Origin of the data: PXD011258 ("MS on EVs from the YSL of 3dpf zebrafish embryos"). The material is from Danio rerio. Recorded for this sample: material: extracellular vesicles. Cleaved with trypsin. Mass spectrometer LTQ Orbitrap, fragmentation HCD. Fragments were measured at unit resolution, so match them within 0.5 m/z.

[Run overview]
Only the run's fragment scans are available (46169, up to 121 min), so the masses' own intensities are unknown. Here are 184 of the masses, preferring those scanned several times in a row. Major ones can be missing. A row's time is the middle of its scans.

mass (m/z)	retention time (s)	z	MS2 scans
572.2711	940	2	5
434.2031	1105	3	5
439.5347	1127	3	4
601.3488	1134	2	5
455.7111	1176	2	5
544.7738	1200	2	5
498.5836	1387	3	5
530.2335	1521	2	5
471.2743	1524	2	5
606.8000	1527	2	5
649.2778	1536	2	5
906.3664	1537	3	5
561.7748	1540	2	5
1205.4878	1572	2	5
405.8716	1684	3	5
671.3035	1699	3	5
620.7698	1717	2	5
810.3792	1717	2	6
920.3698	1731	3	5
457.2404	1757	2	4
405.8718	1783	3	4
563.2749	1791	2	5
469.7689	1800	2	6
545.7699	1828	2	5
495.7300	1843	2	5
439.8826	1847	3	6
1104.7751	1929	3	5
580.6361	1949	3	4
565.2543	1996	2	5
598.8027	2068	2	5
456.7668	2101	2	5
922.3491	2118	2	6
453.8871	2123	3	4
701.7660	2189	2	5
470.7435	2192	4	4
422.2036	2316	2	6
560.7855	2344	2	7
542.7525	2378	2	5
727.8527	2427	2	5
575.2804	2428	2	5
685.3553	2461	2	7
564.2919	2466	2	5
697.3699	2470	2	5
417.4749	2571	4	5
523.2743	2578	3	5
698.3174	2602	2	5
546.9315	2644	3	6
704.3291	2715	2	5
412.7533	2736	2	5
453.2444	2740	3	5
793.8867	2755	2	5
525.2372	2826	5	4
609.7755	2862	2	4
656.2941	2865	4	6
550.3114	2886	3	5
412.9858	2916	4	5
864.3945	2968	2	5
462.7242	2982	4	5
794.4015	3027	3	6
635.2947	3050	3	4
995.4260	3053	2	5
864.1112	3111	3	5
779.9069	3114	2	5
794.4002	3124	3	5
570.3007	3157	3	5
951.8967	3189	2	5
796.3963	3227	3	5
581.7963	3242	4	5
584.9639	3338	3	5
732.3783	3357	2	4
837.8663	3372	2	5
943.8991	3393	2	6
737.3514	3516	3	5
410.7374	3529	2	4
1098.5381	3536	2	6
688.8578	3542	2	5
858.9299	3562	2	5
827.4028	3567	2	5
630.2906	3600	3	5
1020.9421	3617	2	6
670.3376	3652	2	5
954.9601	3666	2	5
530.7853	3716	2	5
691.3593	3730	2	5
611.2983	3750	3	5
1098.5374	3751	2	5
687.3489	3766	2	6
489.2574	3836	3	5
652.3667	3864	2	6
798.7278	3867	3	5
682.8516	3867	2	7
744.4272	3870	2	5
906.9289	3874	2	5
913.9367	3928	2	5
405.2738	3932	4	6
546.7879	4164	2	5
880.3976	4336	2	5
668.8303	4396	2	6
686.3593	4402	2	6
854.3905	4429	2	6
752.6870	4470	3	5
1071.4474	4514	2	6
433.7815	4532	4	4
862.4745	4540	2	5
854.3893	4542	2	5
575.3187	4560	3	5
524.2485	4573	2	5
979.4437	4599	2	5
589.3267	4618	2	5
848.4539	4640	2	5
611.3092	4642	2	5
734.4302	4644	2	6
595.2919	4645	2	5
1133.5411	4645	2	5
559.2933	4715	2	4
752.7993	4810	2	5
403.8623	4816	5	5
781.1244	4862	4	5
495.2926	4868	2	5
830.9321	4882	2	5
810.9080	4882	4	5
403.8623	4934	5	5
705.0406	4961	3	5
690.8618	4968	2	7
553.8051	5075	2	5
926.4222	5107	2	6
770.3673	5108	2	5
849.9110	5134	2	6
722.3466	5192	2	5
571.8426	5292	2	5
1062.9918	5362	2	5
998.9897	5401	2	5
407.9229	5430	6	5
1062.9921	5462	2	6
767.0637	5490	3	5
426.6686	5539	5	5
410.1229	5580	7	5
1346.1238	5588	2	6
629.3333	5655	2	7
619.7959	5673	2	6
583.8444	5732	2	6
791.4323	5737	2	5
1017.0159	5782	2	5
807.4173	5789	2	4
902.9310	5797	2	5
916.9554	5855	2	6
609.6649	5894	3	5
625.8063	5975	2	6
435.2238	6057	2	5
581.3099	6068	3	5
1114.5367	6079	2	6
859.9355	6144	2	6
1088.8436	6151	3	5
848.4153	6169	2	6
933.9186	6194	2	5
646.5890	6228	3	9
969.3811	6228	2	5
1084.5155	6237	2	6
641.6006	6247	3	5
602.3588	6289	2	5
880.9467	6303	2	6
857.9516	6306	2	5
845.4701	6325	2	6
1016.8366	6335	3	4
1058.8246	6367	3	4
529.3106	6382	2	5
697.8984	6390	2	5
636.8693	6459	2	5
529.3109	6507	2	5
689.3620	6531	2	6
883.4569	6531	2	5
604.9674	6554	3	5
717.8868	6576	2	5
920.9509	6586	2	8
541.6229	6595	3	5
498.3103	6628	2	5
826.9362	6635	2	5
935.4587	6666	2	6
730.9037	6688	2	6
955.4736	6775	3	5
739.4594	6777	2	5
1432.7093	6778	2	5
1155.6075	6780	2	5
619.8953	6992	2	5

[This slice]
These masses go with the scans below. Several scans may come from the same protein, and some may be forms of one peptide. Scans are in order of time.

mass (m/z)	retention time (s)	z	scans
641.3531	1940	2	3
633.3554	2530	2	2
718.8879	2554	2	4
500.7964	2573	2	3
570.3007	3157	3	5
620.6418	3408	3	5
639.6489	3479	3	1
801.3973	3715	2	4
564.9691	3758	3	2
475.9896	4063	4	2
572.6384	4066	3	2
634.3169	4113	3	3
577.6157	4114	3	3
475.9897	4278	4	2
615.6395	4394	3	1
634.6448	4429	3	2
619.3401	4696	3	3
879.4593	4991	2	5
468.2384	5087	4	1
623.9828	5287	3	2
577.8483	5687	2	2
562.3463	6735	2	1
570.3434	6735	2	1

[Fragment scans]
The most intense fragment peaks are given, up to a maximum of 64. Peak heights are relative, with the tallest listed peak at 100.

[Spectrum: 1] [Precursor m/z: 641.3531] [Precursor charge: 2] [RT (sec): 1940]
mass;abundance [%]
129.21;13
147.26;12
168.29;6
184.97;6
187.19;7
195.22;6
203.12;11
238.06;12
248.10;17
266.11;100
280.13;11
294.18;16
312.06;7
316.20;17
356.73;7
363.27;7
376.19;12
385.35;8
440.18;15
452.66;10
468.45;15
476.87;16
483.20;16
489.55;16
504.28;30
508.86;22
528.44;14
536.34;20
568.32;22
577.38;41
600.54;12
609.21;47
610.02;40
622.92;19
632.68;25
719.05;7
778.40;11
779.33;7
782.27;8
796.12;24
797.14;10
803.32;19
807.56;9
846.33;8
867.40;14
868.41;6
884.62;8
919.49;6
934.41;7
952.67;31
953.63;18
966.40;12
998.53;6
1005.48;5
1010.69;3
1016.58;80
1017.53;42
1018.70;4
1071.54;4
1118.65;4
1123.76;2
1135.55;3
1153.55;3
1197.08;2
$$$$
Peaks accounted for:
- 147.26: y1
- 294.18: y2
- 504.28: y4
- 919.49: y8
- 1016.58: y9
- 508.86: y9^2+
- 1153.55: y10
- 577.38: y10^2+
- 129.21: b2
- 266.11: b3
- 363.27: b4
- 778.40: b8
- 1135.55: b11
- 998.53: y9-H2O
- 248.10: b3-H2O
- 1118.65: b11-NH3
- 238.06: a3
- 568.32: b11^2+ or y10-H2O^2+
- 632.68: precursor-H2O^2+
- 779.33: b8 isotope
- 1017.53: y9 isotope
Possible peptides:
#1 AGHPSSLKPIM[+15.9949]K (99%)

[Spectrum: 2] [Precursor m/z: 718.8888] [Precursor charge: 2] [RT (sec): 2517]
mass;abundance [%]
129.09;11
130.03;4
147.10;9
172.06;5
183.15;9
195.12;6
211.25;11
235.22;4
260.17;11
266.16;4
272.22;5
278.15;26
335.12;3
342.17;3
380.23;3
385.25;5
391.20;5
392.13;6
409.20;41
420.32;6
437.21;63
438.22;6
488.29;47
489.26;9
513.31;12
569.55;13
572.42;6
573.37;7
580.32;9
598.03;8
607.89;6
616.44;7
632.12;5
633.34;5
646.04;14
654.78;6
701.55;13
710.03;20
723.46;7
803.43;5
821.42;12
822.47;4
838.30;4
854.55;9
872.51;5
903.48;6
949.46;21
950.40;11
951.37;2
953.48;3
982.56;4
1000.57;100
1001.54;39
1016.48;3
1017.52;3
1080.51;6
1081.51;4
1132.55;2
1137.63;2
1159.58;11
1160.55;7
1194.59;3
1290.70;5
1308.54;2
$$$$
Peaks accounted for:
- 147.10: y1
- 278.15: y2
- 391.20: y3
- 488.29: y4
- 616.44: y5
- 903.48: y8
- 1000.57: y9
- 1137.63: y10
- 569.55: y10^2+
- 1194.59: y11
- 598.03: y11^2+
- 172.06: b2
- 437.21: b5
- 821.42: b9
- 949.46: b10
- 1159.58: b12
- 580.32: b12^2+
- 1290.70: b13
- 646.04: b13^2+
- 129.09: y1-H2O
- 260.17: y2-H2O
- 982.56: y9-H2O
- 803.43: b9-H2O
- 272.22: a4
- 409.20: a5 or y7^2+
- 710.03: precursor-H2O^2+
- 438.22: b5 isotope
- 489.26: y4 isotope
- 822.47: b9 isotope
- 950.40: b10 isotope
- 1001.54: y9 isotope
- 1160.55: b12 isotope
Possible peptides:
#1 GNAGHPSSLKPIMK (99%)

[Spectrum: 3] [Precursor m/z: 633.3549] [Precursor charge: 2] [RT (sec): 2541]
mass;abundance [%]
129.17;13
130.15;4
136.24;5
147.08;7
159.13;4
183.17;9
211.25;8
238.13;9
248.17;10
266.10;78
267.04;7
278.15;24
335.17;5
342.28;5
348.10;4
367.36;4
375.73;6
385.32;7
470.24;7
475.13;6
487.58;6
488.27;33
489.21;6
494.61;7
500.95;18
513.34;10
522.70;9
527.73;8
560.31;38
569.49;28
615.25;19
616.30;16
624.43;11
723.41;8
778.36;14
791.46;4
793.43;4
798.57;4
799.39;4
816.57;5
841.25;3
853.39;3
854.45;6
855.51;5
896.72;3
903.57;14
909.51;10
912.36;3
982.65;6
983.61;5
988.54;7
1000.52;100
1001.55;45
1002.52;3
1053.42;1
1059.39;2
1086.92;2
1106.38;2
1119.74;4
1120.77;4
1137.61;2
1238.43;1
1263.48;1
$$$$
Against scan 1, this peptide measures about 16.00 Da lighter. The peaks in common include that scan's b3, b8 and y1. Shifted by that mass, divided by the ion's charge: that scan's y2 to 278.15, y4 to 488.27, y8 to 903.57, y9 to 1000.52, y9^2+ to 500.95.
Peaks accounted for:
- 147.08: y1
- 278.15: y2
- 488.27: y4
- 816.57: y7
- 903.57: y8
- 1000.52: y9
- 500.95: y9^2+
- 1137.61: y10
- 569.49: y10^2+
- 266.10: b3
- 778.36: b8
- 988.54: b10
- 470.24: y4-H2O
- 798.57: y7-H2O
- 799.39: y7-NH3
- 982.65: y9-H2O
- 248.17: b3-H2O
- 238.13: a3
- 335.17: a4
- 129.17: b2 or y1-H2O
- 560.31: b11^2+ or y10-H2O^2+
- 624.43: precursor-H2O^2+
- 489.21: y4 isotope
- 1001.55: y9 isotope
Possible peptides:
#1 AGHPSSLKPIMK (99%)

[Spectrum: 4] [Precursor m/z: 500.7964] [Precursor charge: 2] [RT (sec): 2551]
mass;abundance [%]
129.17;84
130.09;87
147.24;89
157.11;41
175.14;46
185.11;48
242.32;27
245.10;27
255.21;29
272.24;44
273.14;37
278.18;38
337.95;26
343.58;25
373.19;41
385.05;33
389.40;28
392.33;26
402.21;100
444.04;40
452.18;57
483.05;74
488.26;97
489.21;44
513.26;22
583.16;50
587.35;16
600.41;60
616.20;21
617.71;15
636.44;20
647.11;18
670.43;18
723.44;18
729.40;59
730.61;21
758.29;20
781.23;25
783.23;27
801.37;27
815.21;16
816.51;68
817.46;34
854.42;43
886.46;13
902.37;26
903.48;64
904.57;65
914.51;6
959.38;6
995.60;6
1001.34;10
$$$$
Against scan 3, this peptide measures about 265.12 Da lighter. The peaks in common include scan 3's y1, y2, y4, y7 and y8. Shifted by that mass: scan 3's b8 to 513.26 (b5 here), b10 to 723.44 (b7 here).
Peaks accounted for:
- 147.24: y1
- 278.18: y2
- 488.26: y4
- 245.10: y4^2+
- 729.40: y6
- 816.51: y7
- 903.48: y8
- 452.18: y8^2+
- 185.11: b2
- 272.24: b3
- 513.26: b5
- 723.44: b7
- 854.42: b8
- 129.17: y1-H2O
- 373.19: y3-H2O
- 886.46: y8-NH3
- 157.11: a2
- 817.46: y7 isotope
Possible peptides:
#1 PSSLKPIMK (99%)

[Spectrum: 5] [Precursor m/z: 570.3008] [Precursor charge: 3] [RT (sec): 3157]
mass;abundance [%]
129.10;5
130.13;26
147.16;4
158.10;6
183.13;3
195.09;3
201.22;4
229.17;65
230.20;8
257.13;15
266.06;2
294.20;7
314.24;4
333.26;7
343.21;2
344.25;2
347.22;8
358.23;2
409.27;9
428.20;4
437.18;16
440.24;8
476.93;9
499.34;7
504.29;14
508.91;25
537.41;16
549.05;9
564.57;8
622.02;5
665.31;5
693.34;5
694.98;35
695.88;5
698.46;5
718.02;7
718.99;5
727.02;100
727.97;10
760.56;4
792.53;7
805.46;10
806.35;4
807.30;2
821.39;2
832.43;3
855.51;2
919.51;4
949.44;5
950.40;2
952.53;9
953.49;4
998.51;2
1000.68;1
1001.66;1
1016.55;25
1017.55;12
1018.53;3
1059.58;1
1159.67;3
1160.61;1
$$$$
Compared with scan 1, this peptide measures about 427.19 Da heavier. Shared peaks include scan 1's y1, y2, y4, y8, y9 and y9^2+. Moved by the same mass: scan 1's b3 to 693.34 (b7 here).
Peaks accounted for:
- 147.16: y1
- 294.20: y2
- 504.29: y4
- 832.43: y7
- 919.51: y8
- 1016.55: y9
- 508.91: y9^2+
- 698.46: y13^2+
- 727.02: y14^2+
- 792.53: y15^2+
- 257.13: b2
- 314.24: b3
- 428.20: b4
- 499.34: b5
- 693.34: b7
- 347.22: b7^2+
- 130.13: y1-NH3
- 718.02: y14-H2O^2+
- 229.17: a2
- 665.31: a7
- 1017.55: y9 isotope
Possible peptides:
#1 [+26.0157]-VMGNAGHPSSLKPIM[+15.9949]K (85%)

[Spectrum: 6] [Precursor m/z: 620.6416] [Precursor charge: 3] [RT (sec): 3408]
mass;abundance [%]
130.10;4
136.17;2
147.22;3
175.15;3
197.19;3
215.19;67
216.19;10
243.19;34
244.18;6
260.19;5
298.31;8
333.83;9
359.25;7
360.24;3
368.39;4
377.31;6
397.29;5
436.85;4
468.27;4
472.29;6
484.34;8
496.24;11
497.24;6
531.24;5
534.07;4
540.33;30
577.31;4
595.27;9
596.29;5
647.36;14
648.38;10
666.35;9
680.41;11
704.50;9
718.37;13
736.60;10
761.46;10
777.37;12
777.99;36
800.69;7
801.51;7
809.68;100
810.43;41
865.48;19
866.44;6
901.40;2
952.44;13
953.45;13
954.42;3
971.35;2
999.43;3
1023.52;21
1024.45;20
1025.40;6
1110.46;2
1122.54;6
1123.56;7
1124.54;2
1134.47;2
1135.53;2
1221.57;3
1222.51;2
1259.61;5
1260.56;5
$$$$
Peaks accounted for:
- 147.22: y1
- 260.19: y2
- 397.29: y3
- 484.34: y4
- 647.36: y5
- 718.37: y6
- 865.48: y7
- 952.44: y8
- 1023.52: y9
- 1122.54: y10
- 1259.61: y11
- 809.68: y14^2+
- 540.33: y14^3+
- 130.10: y1-NH3
- 215.19: a2
- 136.17: immonium Y
- 866.44: y7 isotope
- 1260.56: y11 isotope
Possible peptides:
#1 IEPNM[+15.9949]HVASFAYSHIK (99%)

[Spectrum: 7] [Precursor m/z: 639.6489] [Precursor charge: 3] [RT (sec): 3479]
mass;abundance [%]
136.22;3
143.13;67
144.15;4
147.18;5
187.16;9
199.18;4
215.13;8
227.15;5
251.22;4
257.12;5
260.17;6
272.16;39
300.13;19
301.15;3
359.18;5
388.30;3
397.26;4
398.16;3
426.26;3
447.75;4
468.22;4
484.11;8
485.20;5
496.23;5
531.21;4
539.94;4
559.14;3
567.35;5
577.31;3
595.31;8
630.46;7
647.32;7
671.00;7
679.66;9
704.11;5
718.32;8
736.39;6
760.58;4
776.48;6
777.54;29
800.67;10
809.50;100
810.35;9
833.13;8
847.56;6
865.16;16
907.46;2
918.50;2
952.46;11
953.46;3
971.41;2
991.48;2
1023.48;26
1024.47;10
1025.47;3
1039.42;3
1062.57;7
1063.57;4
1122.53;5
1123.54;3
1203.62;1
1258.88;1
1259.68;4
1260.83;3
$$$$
Compared with scan 6, the neutral mass is about 57.02 Da heavier. Recurring here: scan 6's y2, y5, y6, y8, y9, y10, y11 and y14^2+.
Peaks accounted for:
- 147.18: y1
- 260.17: y2
- 647.32: y5
- 718.32: y6
- 952.46: y8
- 1023.48: y9
- 1122.53: y10
- 1259.68: y11
- 630.46: y11^2+
- 809.50: y14^2+
- 300.13: b2
- 447.75: b7^2+
- 865.16: y15-H2O^2+
- 143.13: a1
- 272.16: a2
- 800.67: y14-H2O^2+ or y14-NH3^2+
- 953.46: y8 isotope
- 1024.47: y9 isotope
- 1123.54: y10 isotope
- 1260.83: y11 isotope
Possible peptides:
#1 [+57.0215]-IEPNM[+15.9949]HVASFAYSHIK (60%)
#2 IE[+57.0215]PNM[+15.9949]HVASFAYSHIK (10%)

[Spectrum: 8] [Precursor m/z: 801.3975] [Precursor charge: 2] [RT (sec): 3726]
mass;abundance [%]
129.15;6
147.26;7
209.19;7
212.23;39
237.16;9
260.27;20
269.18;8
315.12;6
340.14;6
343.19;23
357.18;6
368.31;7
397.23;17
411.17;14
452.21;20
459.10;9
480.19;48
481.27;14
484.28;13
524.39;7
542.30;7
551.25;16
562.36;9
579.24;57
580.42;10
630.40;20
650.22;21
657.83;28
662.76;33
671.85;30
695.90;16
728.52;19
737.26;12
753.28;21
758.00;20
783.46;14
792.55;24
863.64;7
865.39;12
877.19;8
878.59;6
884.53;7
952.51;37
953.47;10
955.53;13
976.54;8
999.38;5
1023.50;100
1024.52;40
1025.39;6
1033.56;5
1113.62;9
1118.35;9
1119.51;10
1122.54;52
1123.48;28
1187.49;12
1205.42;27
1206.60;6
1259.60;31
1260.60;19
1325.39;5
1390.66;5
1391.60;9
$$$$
Compared with scan 6, the neutral mass is about 258.12 Da lighter. The peaks in common include that scan's y2, y3, y4, y7, y8, y9, y10 and y11.
Peaks accounted for:
- 147.26: y1
- 260.27: y2
- 397.23: y3
- 484.28: y4
- 865.39: y7
- 952.51: y8
- 1023.50: y9
- 1122.54: y10
- 1259.60: y11
- 630.40: y11^2+
- 1390.66: y12
- 695.90: y12^2+
- 212.23: b2
- 343.19: b3
- 480.19: b4
- 579.24: b5
- 650.22: b6
- 737.26: b7
- 884.53: b8
- 955.53: b9
- 1118.35: b10
- 1205.42: b11
- 671.85: b12^2+
- 728.52: b13^2+
- 129.15: y1-H2O
- 1187.49: b11-H2O
- 315.12: a3
- 452.21: a4
- 551.25: a5
- 792.55: precursor-H2O^2+
- 481.27: b4 isotope
- 580.42: b5 isotope
- 953.47: y8 isotope
- 1024.52: y9 isotope
- 1123.48: y10 isotope
- 1206.60: b11 isotope
- 1260.60: y11 isotope
Possible peptides:
#1 PNMHVASFAYSHIK (99%)

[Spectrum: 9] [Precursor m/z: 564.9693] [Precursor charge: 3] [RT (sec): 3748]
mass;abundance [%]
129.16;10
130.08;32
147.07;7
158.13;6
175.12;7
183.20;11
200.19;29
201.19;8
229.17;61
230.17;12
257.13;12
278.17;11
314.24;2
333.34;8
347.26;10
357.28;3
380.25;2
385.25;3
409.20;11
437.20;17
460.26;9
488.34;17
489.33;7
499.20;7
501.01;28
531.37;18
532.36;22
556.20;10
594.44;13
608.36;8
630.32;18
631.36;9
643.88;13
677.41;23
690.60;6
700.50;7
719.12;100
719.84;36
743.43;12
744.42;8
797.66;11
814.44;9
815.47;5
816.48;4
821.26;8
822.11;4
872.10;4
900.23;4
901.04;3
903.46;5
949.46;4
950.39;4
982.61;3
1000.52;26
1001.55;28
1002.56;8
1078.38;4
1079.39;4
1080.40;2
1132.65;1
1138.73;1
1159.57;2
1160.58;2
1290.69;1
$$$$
Against scan 5, this peptide measures about 15.99 Da lighter. The peaks in common include scan 5's b2, b3, b5, b7^2+ and y1. Moved by the same mass, divided by the ion's charge: scan 5's y2 to 278.17, y4 to 488.34, y8 to 903.46, y9 to 1000.52, y9^2+ to 501.01.
Peaks accounted for:
- 147.07: y1
- 278.17: y2
- 488.34: y4
- 903.46: y8
- 1000.52: y9
- 501.01: y9^2+
- 690.60: y13^2+
- 719.12: y14^2+
- 257.13: b2
- 314.24: b3
- 499.20: b5
- 556.20: b6
- 347.26: b7^2+
- 130.08: y1-NH3
- 982.61: y9-H2O
- 594.44: b12-H2O^2+
- 229.17: a2
- 129.16: y1-H2O or b2^2+
- 489.33: y4 isotope
Possible peptides:
#1 [+26.0157]-VMGNAGHPSSLKPIMK (85%)

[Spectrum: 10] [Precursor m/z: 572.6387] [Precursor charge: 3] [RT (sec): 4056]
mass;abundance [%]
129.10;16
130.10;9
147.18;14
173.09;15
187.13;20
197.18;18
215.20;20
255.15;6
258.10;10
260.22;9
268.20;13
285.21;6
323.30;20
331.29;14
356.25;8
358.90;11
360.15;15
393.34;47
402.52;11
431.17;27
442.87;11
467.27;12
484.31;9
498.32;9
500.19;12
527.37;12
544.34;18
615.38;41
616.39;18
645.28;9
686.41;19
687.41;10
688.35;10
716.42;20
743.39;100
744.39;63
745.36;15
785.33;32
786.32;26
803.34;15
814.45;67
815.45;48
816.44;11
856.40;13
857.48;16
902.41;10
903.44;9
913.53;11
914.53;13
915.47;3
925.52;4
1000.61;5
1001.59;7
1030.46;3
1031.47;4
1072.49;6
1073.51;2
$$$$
Peaks accounted for:
- 147.18: y1
- 260.22: y2
- 331.29: y3
- 544.34: y5
- 615.38: y6
- 686.41: y7
- 743.39: y8
- 814.45: y9
- 913.53: y10
- 1000.61: y11
- 215.20: b2
- 498.32: b5
- 645.28: b6
- 323.30: b6^2+
- 803.34: b8
- 902.41: b9
- 1030.46: b11
- 129.10: y1-H2O
- 197.18: b2-H2O
- 268.20: b3-H2O
- 442.87: b9-H2O^2+
- 187.13: a2
- 258.10: a3
- 527.37: y12-H2O^2+ or y5-NH3
- 785.33: b17^2+ or b8-H2O
- 616.39: y6 isotope
- 687.41: y7 isotope
Possible peptides:
#1 ITAPDM[+15.9949]ASVAGAANVAIK (60%)
#2 ITAPDMSSVAGAANVAIK (10%)

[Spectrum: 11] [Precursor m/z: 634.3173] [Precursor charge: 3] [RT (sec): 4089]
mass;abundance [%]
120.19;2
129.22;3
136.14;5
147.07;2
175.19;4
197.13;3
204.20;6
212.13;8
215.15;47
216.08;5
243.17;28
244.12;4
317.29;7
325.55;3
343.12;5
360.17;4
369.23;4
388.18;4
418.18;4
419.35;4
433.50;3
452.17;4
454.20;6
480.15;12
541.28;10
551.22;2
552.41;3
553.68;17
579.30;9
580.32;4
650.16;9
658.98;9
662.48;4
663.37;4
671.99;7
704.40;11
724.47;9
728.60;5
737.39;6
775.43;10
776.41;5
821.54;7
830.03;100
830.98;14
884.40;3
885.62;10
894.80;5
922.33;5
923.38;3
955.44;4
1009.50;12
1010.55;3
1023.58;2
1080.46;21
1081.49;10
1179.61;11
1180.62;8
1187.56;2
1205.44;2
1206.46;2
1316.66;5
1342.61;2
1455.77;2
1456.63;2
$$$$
Against scan 6, this peptide measures about 41.03 Da heavier. Recurring here: scan 6's y1. Moved by the same mass, divided by the ion's charge: that scan's y14^2+ to 830.03, y14^3+ to 553.68.
Peaks accounted for:
- 147.07: y1
- 541.28: y4
- 704.40: y5
- 775.43: y6
- 922.33: y7
- 1009.50: y8
- 1080.46: y9
- 1179.61: y10
- 1316.66: y11
- 658.98: y11^2+
- 830.03: y14^2+
- 553.68: y14^3+
- 243.17: b2
- 885.62: y15-H2O^2+
- 1342.61: b12-H2O
- 215.15: a2
- 650.16: y11-H2O^2+ or y11-NH3^2+
- 724.47: y12^2+ or b13^2+
- 120.19: immonium F
- 136.14: immonium Y
- 776.41: y6 isotope
- 923.38: y7 isotope
- 1010.55: y8 isotope
- 1081.49: y9 isotope
- 1180.62: y10 isotope
Possible peptides:
#1 IEPNMHVASFAYSH[+57.0215]IK (50%)
#2 IEPNMHVASFAYSHIK[+57.0215] (10%)

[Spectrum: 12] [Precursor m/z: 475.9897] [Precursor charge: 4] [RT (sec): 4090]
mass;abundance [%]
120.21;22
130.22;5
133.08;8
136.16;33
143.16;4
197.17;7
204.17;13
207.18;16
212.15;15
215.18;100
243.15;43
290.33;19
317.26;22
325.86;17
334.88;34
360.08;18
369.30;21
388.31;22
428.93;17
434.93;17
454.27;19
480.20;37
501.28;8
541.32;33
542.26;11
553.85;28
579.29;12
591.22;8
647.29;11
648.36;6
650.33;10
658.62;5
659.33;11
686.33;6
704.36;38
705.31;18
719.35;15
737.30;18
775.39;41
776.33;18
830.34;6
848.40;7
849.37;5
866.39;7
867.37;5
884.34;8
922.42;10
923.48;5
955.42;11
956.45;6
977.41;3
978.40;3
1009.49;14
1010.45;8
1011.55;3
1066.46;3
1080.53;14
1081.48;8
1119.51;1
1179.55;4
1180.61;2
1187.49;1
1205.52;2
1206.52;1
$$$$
Peaks accounted for: none made
Possible peptides: unknown

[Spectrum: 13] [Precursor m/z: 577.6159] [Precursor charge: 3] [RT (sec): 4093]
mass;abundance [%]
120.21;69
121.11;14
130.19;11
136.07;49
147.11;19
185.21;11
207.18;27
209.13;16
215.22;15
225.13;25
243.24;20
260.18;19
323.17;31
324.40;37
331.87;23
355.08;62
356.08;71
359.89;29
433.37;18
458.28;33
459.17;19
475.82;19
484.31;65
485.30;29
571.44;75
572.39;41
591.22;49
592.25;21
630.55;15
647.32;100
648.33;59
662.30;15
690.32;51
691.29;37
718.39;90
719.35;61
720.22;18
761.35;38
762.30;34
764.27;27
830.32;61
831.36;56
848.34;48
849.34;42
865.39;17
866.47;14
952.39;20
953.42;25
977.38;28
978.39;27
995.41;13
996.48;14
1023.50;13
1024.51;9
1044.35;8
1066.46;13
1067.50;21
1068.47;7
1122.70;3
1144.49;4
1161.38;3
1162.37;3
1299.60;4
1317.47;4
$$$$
Relative to scan 8, the neutral mass is about 129.05 Da heavier. Recurring here: that scan's y1, y2, y4, y7, y8, y9, y10 and y11^2+.
Peaks accounted for:
- 147.11: y1
- 260.18: y2
- 484.31: y4
- 647.32: y5
- 324.40: y5^2+
- 718.39: y6
- 359.89: y6^2+
- 865.39: y7
- 433.37: y7^2+
- 952.39: y8
- 1023.50: y9
- 1122.70: y10
- 630.55: y11^2+
- 355.08: b6^2+
- 130.19: y1-NH3
- 209.13: b2-H2O
- 323.17: b3-H2O
- 591.22: b5-H2O
- 690.32: b6-H2O
- 995.41: b9-H2O
- 1066.46: b10-H2O
- 1317.47: b12-NH3
- 120.21: immonium F
- 136.07: immonium Y
- 1024.51: y9 isotope
Possible peptides:
#1 EPNMHVASFAYSHIK (99%)

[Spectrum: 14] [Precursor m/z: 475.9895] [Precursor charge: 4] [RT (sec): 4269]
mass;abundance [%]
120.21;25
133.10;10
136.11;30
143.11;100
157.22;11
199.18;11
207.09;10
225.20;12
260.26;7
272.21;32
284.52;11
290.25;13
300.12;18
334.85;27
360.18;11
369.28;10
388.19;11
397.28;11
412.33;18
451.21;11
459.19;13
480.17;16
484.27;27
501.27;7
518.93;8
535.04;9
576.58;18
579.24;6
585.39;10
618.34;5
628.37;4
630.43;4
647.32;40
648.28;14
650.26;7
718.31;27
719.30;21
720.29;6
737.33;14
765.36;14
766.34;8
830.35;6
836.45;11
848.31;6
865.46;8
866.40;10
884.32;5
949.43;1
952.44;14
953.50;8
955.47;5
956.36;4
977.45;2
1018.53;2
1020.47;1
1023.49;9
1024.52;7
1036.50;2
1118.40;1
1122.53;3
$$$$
Compared with scan 6, this peptide measures about 41.03 Da heavier. Shared peaks include scan 6's y3, y4, y5, y6, y7, y8, y9 and y10.
Peaks accounted for:
- 260.26: y2
- 397.28: y3
- 484.27: y4
- 647.32: y5
- 718.31: y6
- 865.46: y7
- 952.44: y8
- 1023.49: y9
- 1122.53: y10
- 866.40: y15^2+
- 300.12: b2
- 949.43: b8
- 1036.50: b9
- 518.93: b9^2+
- 848.31: y7-NH3
- 1018.53: b9-H2O
- 143.11: a1
- 272.21: a2
- 199.18: y3^2+ or b3^2+
- 136.11: immonium Y
- 648.28: y5 isotope
- 953.50: y8 isotope
- 1024.52: y9 isotope
Possible peptides:
#1 [+57.0215]-IEPNMHVASFAYSHIK (55%)
#2 IE[+57.0215]PNMHVASFAYSHIK (10%)

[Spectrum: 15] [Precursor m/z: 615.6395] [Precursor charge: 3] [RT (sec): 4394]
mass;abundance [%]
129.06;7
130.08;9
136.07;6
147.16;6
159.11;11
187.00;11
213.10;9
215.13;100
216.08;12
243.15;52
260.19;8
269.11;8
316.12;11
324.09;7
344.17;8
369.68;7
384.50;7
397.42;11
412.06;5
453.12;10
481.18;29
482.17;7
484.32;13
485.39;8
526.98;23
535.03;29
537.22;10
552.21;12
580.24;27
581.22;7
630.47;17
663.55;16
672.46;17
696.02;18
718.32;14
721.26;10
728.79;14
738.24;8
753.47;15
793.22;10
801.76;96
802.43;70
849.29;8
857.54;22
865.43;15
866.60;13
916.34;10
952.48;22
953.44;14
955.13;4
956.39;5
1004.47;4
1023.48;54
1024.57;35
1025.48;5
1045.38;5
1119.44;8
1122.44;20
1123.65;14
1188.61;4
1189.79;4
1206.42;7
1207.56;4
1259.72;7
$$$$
Against scan 6, the neutral mass is about 15.01 Da lighter. The peaks in common include scan 6's y2, y4, y6, y7, y8, y9, y10 and y11. Shifted by that mass, divided by the ion's charge: that scan's y14^2+ to 801.76, y14^3+ to 535.03.
Peaks accounted for:
- 147.16: y1
- 260.19: y2
- 484.32: y4
- 324.09: y5^2+
- 718.32: y6
- 865.43: y7
- 952.48: y8
- 1023.48: y9
- 1122.44: y10
- 1259.72: y11
- 630.47: y11^2+
- 696.02: y12^2+
- 753.47: y13^2+
- 801.76: y14^2+
- 535.03: y14^3+
- 243.15: b2
- 129.06: y1-H2O
- 130.08: y1-NH3
- 857.54: y15-H2O^2+
- 672.46: b12-H2O^2+
- 215.13: a2
- 136.07: immonium Y
- 953.44: y8 isotope
- 1024.57: y9 isotope
Possible peptides:
#1 IEPN[+0.9840]MHVASFAYSHIK (95%)

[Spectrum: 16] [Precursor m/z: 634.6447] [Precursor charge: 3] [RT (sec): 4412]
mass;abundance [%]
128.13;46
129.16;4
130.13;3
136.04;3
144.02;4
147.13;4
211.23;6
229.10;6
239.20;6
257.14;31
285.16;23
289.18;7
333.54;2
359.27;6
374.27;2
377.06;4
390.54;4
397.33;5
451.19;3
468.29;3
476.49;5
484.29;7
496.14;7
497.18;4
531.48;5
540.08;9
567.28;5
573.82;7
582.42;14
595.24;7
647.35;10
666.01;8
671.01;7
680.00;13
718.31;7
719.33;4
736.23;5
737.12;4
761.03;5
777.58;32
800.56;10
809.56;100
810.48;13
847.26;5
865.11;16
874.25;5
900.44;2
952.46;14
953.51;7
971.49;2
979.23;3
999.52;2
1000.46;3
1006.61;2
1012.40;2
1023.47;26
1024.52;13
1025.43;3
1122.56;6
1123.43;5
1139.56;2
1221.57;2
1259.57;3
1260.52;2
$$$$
Relative to scan 6, this peptide measures about 42.01 Da heavier. Shared peaks include that scan's y5, y6, y8, y9, y10, y11, y14^2+ and y14^3+.
Peaks accounted for:
- 147.13: y1
- 397.33: y3
- 484.29: y4
- 647.35: y5
- 718.31: y6
- 952.46: y8
- 1023.47: y9
- 1122.56: y10
- 1259.57: y11
- 761.03: y13^2+
- 809.56: y14^2+
- 540.08: y14^3+
- 285.16: b2
- 496.14: b4
- 800.56: y14-H2O^2+
- 865.11: y15-H2O^2+
- 128.13: a1
- 257.14: a2
- 136.04: immonium Y
- 719.33: y6 isotope
- 953.51: y8 isotope
- 1024.52: y9 isotope
- 1123.43: y10 isotope
- 1260.52: y11 isotope
Possible peptides:
#1 [+42.0106]-IEPNM[+15.9949]HVASFAYSHIK (85%)

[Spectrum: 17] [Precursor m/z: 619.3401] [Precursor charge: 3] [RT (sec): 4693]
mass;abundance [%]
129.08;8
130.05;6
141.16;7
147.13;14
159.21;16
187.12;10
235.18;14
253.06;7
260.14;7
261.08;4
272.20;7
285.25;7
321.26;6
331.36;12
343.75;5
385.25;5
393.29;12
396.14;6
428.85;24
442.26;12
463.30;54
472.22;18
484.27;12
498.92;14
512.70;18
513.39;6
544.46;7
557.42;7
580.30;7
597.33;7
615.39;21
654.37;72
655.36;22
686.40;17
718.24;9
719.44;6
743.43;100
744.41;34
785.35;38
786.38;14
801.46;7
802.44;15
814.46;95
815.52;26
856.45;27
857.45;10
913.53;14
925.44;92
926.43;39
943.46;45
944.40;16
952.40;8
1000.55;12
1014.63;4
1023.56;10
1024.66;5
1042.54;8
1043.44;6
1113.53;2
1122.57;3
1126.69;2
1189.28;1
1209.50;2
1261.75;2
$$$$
Peaks accounted for:
- 147.13: y1
- 260.14: y2
- 331.36: y3
- 544.46: y5
- 615.39: y6
- 686.40: y7
- 343.75: y7^2+
- 743.43: y8
- 814.46: y9
- 913.53: y10
- 1000.55: y11
- 442.26: b4
- 654.37: b6
- 785.35: b7
- 393.29: b7^2+
- 856.45: b8
- 428.85: b8^2+
- 943.46: b9
- 472.22: b9^2+
- 1042.54: b10
- 1113.53: b11
- 557.42: b11^2+
- 597.33: y6-H2O
- 253.06: b2-NH3
- 925.44: b9-H2O
- 463.30: b9-H2O^2+
- 512.70: b10-H2O^2+
- 129.08: a1 or y1-H2O
- 655.36: b6 isotope
- 744.41: y8 isotope
- 786.38: b7 isotope
- 815.52: y9 isotope
- 857.45: b8 isotope
- 926.43: b9-H2O isotope
- 944.40: b9 isotope
- 1043.44: b10 isotope
Possible peptides:
#1 RITAPDMASVAGAANVAIK (99%)

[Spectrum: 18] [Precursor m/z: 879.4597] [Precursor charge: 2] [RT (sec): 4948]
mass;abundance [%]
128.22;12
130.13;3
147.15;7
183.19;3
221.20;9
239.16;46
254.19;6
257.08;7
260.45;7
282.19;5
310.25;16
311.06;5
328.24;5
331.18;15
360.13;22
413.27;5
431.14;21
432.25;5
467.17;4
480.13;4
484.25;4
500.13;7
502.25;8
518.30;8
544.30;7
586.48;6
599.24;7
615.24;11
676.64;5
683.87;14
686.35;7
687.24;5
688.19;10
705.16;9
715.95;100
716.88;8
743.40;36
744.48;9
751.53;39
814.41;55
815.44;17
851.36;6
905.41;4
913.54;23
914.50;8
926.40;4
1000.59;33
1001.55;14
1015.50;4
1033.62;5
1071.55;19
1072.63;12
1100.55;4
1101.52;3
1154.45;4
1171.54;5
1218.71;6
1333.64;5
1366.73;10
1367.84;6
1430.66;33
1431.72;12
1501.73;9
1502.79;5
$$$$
Compared with scan 17, this peptide measures about 98.09 Da lighter. Recurring here: scan 17's y3, y5, y6, y7, y8, y9, y10 and y11. Moved by the same mass: scan 17's b7 to 687.24 (b6 here), b11 to 1015.50 (b10 here).
Peaks accounted for:
- 147.15: y1
- 331.18: y3
- 544.30: y5
- 615.24: y6
- 686.35: y7
- 743.40: y8
- 814.41: y9
- 913.54: y10
- 1000.59: y11
- 1071.55: y12
- 1218.71: y13
- 1333.64: y14
- 1430.66: y15
- 715.95: y15^2+
- 1501.73: y16
- 751.53: y16^2+
- 257.08: b2
- 328.24: b3
- 687.24: b6
- 1015.50: b10
- 130.13: y1-NH3
- 413.27: y4-NH3
- 239.16: b2-H2O
- 310.25: b3-H2O
- 926.40: b9-H2O
- 744.48: y8 isotope
- 815.44: y9 isotope
- 914.50: y10 isotope
- 1001.55: y11 isotope
- 1072.63: y12 isotope
- 1431.72: y15 isotope
- 1502.79: y16 isotope
Possible peptides:
#1 [+42.0106]-ITAPDM[+15.9949]ASVAGAANVAIK (65%)

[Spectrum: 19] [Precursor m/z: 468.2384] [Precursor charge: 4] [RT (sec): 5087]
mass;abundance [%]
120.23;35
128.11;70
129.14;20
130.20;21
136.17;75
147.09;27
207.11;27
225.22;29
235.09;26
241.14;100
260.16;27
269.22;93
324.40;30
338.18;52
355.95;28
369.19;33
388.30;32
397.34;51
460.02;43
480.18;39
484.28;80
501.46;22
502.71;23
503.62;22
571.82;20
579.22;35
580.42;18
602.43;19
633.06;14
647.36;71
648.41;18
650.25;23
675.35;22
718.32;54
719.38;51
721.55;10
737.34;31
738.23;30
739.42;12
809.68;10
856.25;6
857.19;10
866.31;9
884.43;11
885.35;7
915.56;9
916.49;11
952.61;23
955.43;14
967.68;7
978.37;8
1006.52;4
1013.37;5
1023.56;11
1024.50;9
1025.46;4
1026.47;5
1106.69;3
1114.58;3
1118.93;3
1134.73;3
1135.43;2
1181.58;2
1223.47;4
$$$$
Relative to scan 6, the neutral mass is about 10.02 Da heavier. The peaks in common include that scan's y1, y2, y3, y4, y5, y6, y8 and y9.
Peaks accounted for:
- 147.09: y1
- 260.16: y2
- 397.34: y3
- 484.28: y4
- 647.36: y5
- 324.40: y5^2+
- 718.32: y6
- 952.61: y8
- 1023.56: y9
- 866.31: y15^2+
- 269.22: b2
- 480.18: b4
- 460.02: b8^2+
- 1223.47: b11
- 737.34: b13^2+
- 1006.52: y9-NH3
- 1135.43: b10-NH3
- 241.14: a2
- 338.18: a3
- 120.23: immonium F
- 136.17: immonium Y
- 648.41: y5 isotope
- 1024.50: y9 isotope
Possible peptides:
#1 [+26.0157]-IEPNMHVASFAYSHIK (85%)

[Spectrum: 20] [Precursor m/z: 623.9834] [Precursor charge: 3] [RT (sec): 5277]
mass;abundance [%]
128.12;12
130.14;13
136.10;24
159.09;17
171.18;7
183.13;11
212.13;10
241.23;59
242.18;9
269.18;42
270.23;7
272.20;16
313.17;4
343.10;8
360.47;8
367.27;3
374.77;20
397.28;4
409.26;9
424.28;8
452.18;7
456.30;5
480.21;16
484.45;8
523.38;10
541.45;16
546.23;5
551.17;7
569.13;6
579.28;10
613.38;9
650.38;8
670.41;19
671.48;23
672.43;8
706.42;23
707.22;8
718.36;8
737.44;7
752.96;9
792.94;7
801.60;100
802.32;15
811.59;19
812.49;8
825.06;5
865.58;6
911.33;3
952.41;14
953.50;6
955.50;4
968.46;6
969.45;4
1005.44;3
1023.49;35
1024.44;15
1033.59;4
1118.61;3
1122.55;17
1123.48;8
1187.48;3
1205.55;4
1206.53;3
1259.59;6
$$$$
Same neutral mass as scan 19, in a different charge state, but 3 min later. Shared peaks include that scan's b2, b4, b13^2+, y3, y4, y6, y8 and y9.
Peaks accounted for:
- 397.28: y3
- 484.45: y4
- 718.36: y6
- 952.41: y8
- 1023.49: y9
- 1122.55: y10
- 1259.59: y11
- 752.96: y13^2+
- 801.60: y14^2+
- 269.18: b2
- 480.21: b4
- 374.77: b6^2+
- 1005.44: b9
- 737.44: b13^2+
- 130.14: y1-NH3
- 1205.55: b11-H2O
- 241.23: a2
- 452.18: a4
- 136.10: immonium Y
- 953.50: y8 isotope
- 1024.44: y9 isotope
- 1123.48: y10 isotope
Possible peptides:
#1 [+26.0157]-IEPNMHVASFAYSHIK (85%)

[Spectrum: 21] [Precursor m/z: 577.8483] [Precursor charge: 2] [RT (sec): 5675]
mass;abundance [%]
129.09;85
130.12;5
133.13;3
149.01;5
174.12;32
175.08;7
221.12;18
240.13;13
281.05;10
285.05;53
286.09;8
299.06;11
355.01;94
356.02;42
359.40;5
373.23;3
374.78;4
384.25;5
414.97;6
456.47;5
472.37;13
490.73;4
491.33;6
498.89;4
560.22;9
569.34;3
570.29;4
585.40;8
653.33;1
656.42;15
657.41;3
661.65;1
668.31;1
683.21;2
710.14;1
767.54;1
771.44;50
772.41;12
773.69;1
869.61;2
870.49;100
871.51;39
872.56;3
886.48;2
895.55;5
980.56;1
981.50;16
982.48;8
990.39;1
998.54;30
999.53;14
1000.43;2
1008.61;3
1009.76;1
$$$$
Peaks accounted for:
- 175.08: y1
- 359.40: y3
- 472.37: y4
- 585.40: y5
- 656.42: y6
- 771.44: y7
- 870.49: y8
- 998.54: y9
- 285.05: b2
- 384.25: b3
- 570.29: b5
- 981.50: y9-NH3
- 129.09: a1
- 657.41: y6 isotope
- 772.41: y7 isotope
- 871.51: y8 isotope
- 982.48: y9-NH3 isotope
- 999.53: y9 isotope
Possible peptides:
#1 [+57.0215]-VQVDAILALR (85%)

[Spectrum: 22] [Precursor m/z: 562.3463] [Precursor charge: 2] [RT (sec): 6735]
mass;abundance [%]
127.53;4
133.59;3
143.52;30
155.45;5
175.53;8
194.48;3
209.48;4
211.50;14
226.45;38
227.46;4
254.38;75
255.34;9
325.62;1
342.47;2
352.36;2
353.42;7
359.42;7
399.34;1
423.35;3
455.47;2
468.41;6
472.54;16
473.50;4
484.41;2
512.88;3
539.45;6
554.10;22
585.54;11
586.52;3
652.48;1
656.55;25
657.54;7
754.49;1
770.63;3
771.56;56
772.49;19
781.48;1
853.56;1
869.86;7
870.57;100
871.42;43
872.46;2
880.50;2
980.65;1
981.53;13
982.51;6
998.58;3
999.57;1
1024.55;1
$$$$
Against scan 21, the neutral mass is about 31.00 Da lighter. Recurring here: scan 21's y3, y4, y5, y6, y7 and y8. Shifted by that mass: scan 21's b2 to 254.38, b3 to 353.42, b5 to 539.45.
Peaks accounted for:
- 359.42: y3
- 472.54: y4
- 585.54: y5
- 656.55: y6
- 771.56: y7
- 870.57: y8
- 254.38: b2
- 353.42: b3
- 468.41: b4
- 539.45: b5
- 652.48: b6
- 342.47: y3-NH3
- 226.45: a2
- 473.50: y4 isotope
- 586.52: y5 isotope
- 657.54: y6 isotope
- 772.49: y7 isotope
- 871.42: y8 isotope
Possible peptides:
#1 [+26.0157]-VQVDAILALR (90%)

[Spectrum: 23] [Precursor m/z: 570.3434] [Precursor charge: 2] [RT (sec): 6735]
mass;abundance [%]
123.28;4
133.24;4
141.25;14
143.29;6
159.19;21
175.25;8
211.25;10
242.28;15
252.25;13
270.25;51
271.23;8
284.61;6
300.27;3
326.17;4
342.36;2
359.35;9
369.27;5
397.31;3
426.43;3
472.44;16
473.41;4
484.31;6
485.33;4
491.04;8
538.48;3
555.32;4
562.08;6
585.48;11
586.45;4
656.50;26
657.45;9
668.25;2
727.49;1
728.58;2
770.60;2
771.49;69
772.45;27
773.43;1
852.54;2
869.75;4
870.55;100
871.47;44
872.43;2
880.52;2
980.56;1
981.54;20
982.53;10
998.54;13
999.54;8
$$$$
Compared with scan 21, this peptide measures about 15.01 Da lighter. The peaks in common include that scan's y1, y3, y4, y5, y6, y7, y8 and y9. Moved by the same mass: scan 21's b2 to 270.25, b3 to 369.27, b5 to 555.32.
Peaks accounted for:
- 175.25: y1
- 359.35: y3
- 472.44: y4
- 585.48: y5
- 656.50: y6
- 771.49: y7
- 870.55: y8
- 998.54: y9
- 270.25: b2
- 369.27: b3
- 484.31: b4
- 555.32: b5
- 342.36: y3-NH3
- 491.04: y9-H2O^2+
- 252.25: b2-H2O
- 242.28: a2
- 473.41: y4 isotope
- 586.45: y5 isotope
- 657.45: y6 isotope
- 772.45: y7 isotope
- 871.47: y8 isotope
- 999.54: y9 isotope
Possible peptides:
#1 [+42.0106]-VQVDAILALR (90%)

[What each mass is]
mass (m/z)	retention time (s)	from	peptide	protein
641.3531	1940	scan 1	AGHPSSLKPIM[+15.9949]K	vtg1
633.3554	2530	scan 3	AGHPSSLKPIMK	vtg1
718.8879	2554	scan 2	GNAGHPSSLKPIMK	vtg1
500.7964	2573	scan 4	PSSLKPIMK	vtg1
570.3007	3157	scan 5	[+26.0157]-VMGNAGHPSSLKPIM[+15.9949]K	vtg1
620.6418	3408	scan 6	IEPNM[+15.9949]HVASFAYSHIK	vtg1
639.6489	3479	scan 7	[+57.0215]-IEPNM[+15.9949]HVASFAYSHIK (uncertain)	vtg1, if the peptide is right
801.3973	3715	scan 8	PNMHVASFAYSHIK	vtg1
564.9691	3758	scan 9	[+26.0157]-VMGNAGHPSSLKPIMK	vtg1
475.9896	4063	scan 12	unknown	-
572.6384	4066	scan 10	ITAPDM[+15.9949]ASVAGAANVAIK (uncertain)	vtg1, if the peptide is right
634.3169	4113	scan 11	IEPNMHVASFAYSH[+57.0215]IK (uncertain)	vtg1, if the peptide is right
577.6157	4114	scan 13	EPNMHVASFAYSHIK	vtg1
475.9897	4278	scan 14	[+57.0215]-IEPNMHVASFAYSHIK (uncertain)	vtg1, if the peptide is right
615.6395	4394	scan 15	IEPN[+0.9840]MHVASFAYSHIK	vtg1
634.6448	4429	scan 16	[+42.0106]-IEPNM[+15.9949]HVASFAYSHIK	vtg1
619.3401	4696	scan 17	RITAPDMASVAGAANVAIK	vtg1
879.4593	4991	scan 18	[+42.0106]-ITAPDM[+15.9949]ASVAGAANVAIK (uncertain)	vtg1, if the peptide is right
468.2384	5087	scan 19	[+26.0157]-IEPNMHVASFAYSHIK	vtg1
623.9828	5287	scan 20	[+26.0157]-IEPNMHVASFAYSHIK	vtg1
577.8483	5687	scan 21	[+57.0215]-VQVDAILALR	vtg1
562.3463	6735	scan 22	[+26.0157]-VQVDAILALR	vtg1
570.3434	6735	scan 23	[+42.0106]-VQVDAILALR	vtg1

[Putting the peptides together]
- Scans 1, 2, 3, 4, 5, 6, 8, 9, 13, 15, 16, 17, 19, 20, 21, 22 and 23: 9 peptides of Vitellogenin 1 (vtg1, Q1LWN2). These scans cover residues 483-498, 514-523, 577-592 and 596-614 of its 1362 residues. Scans 7, 10, 11, 14 and 18 may belong here too.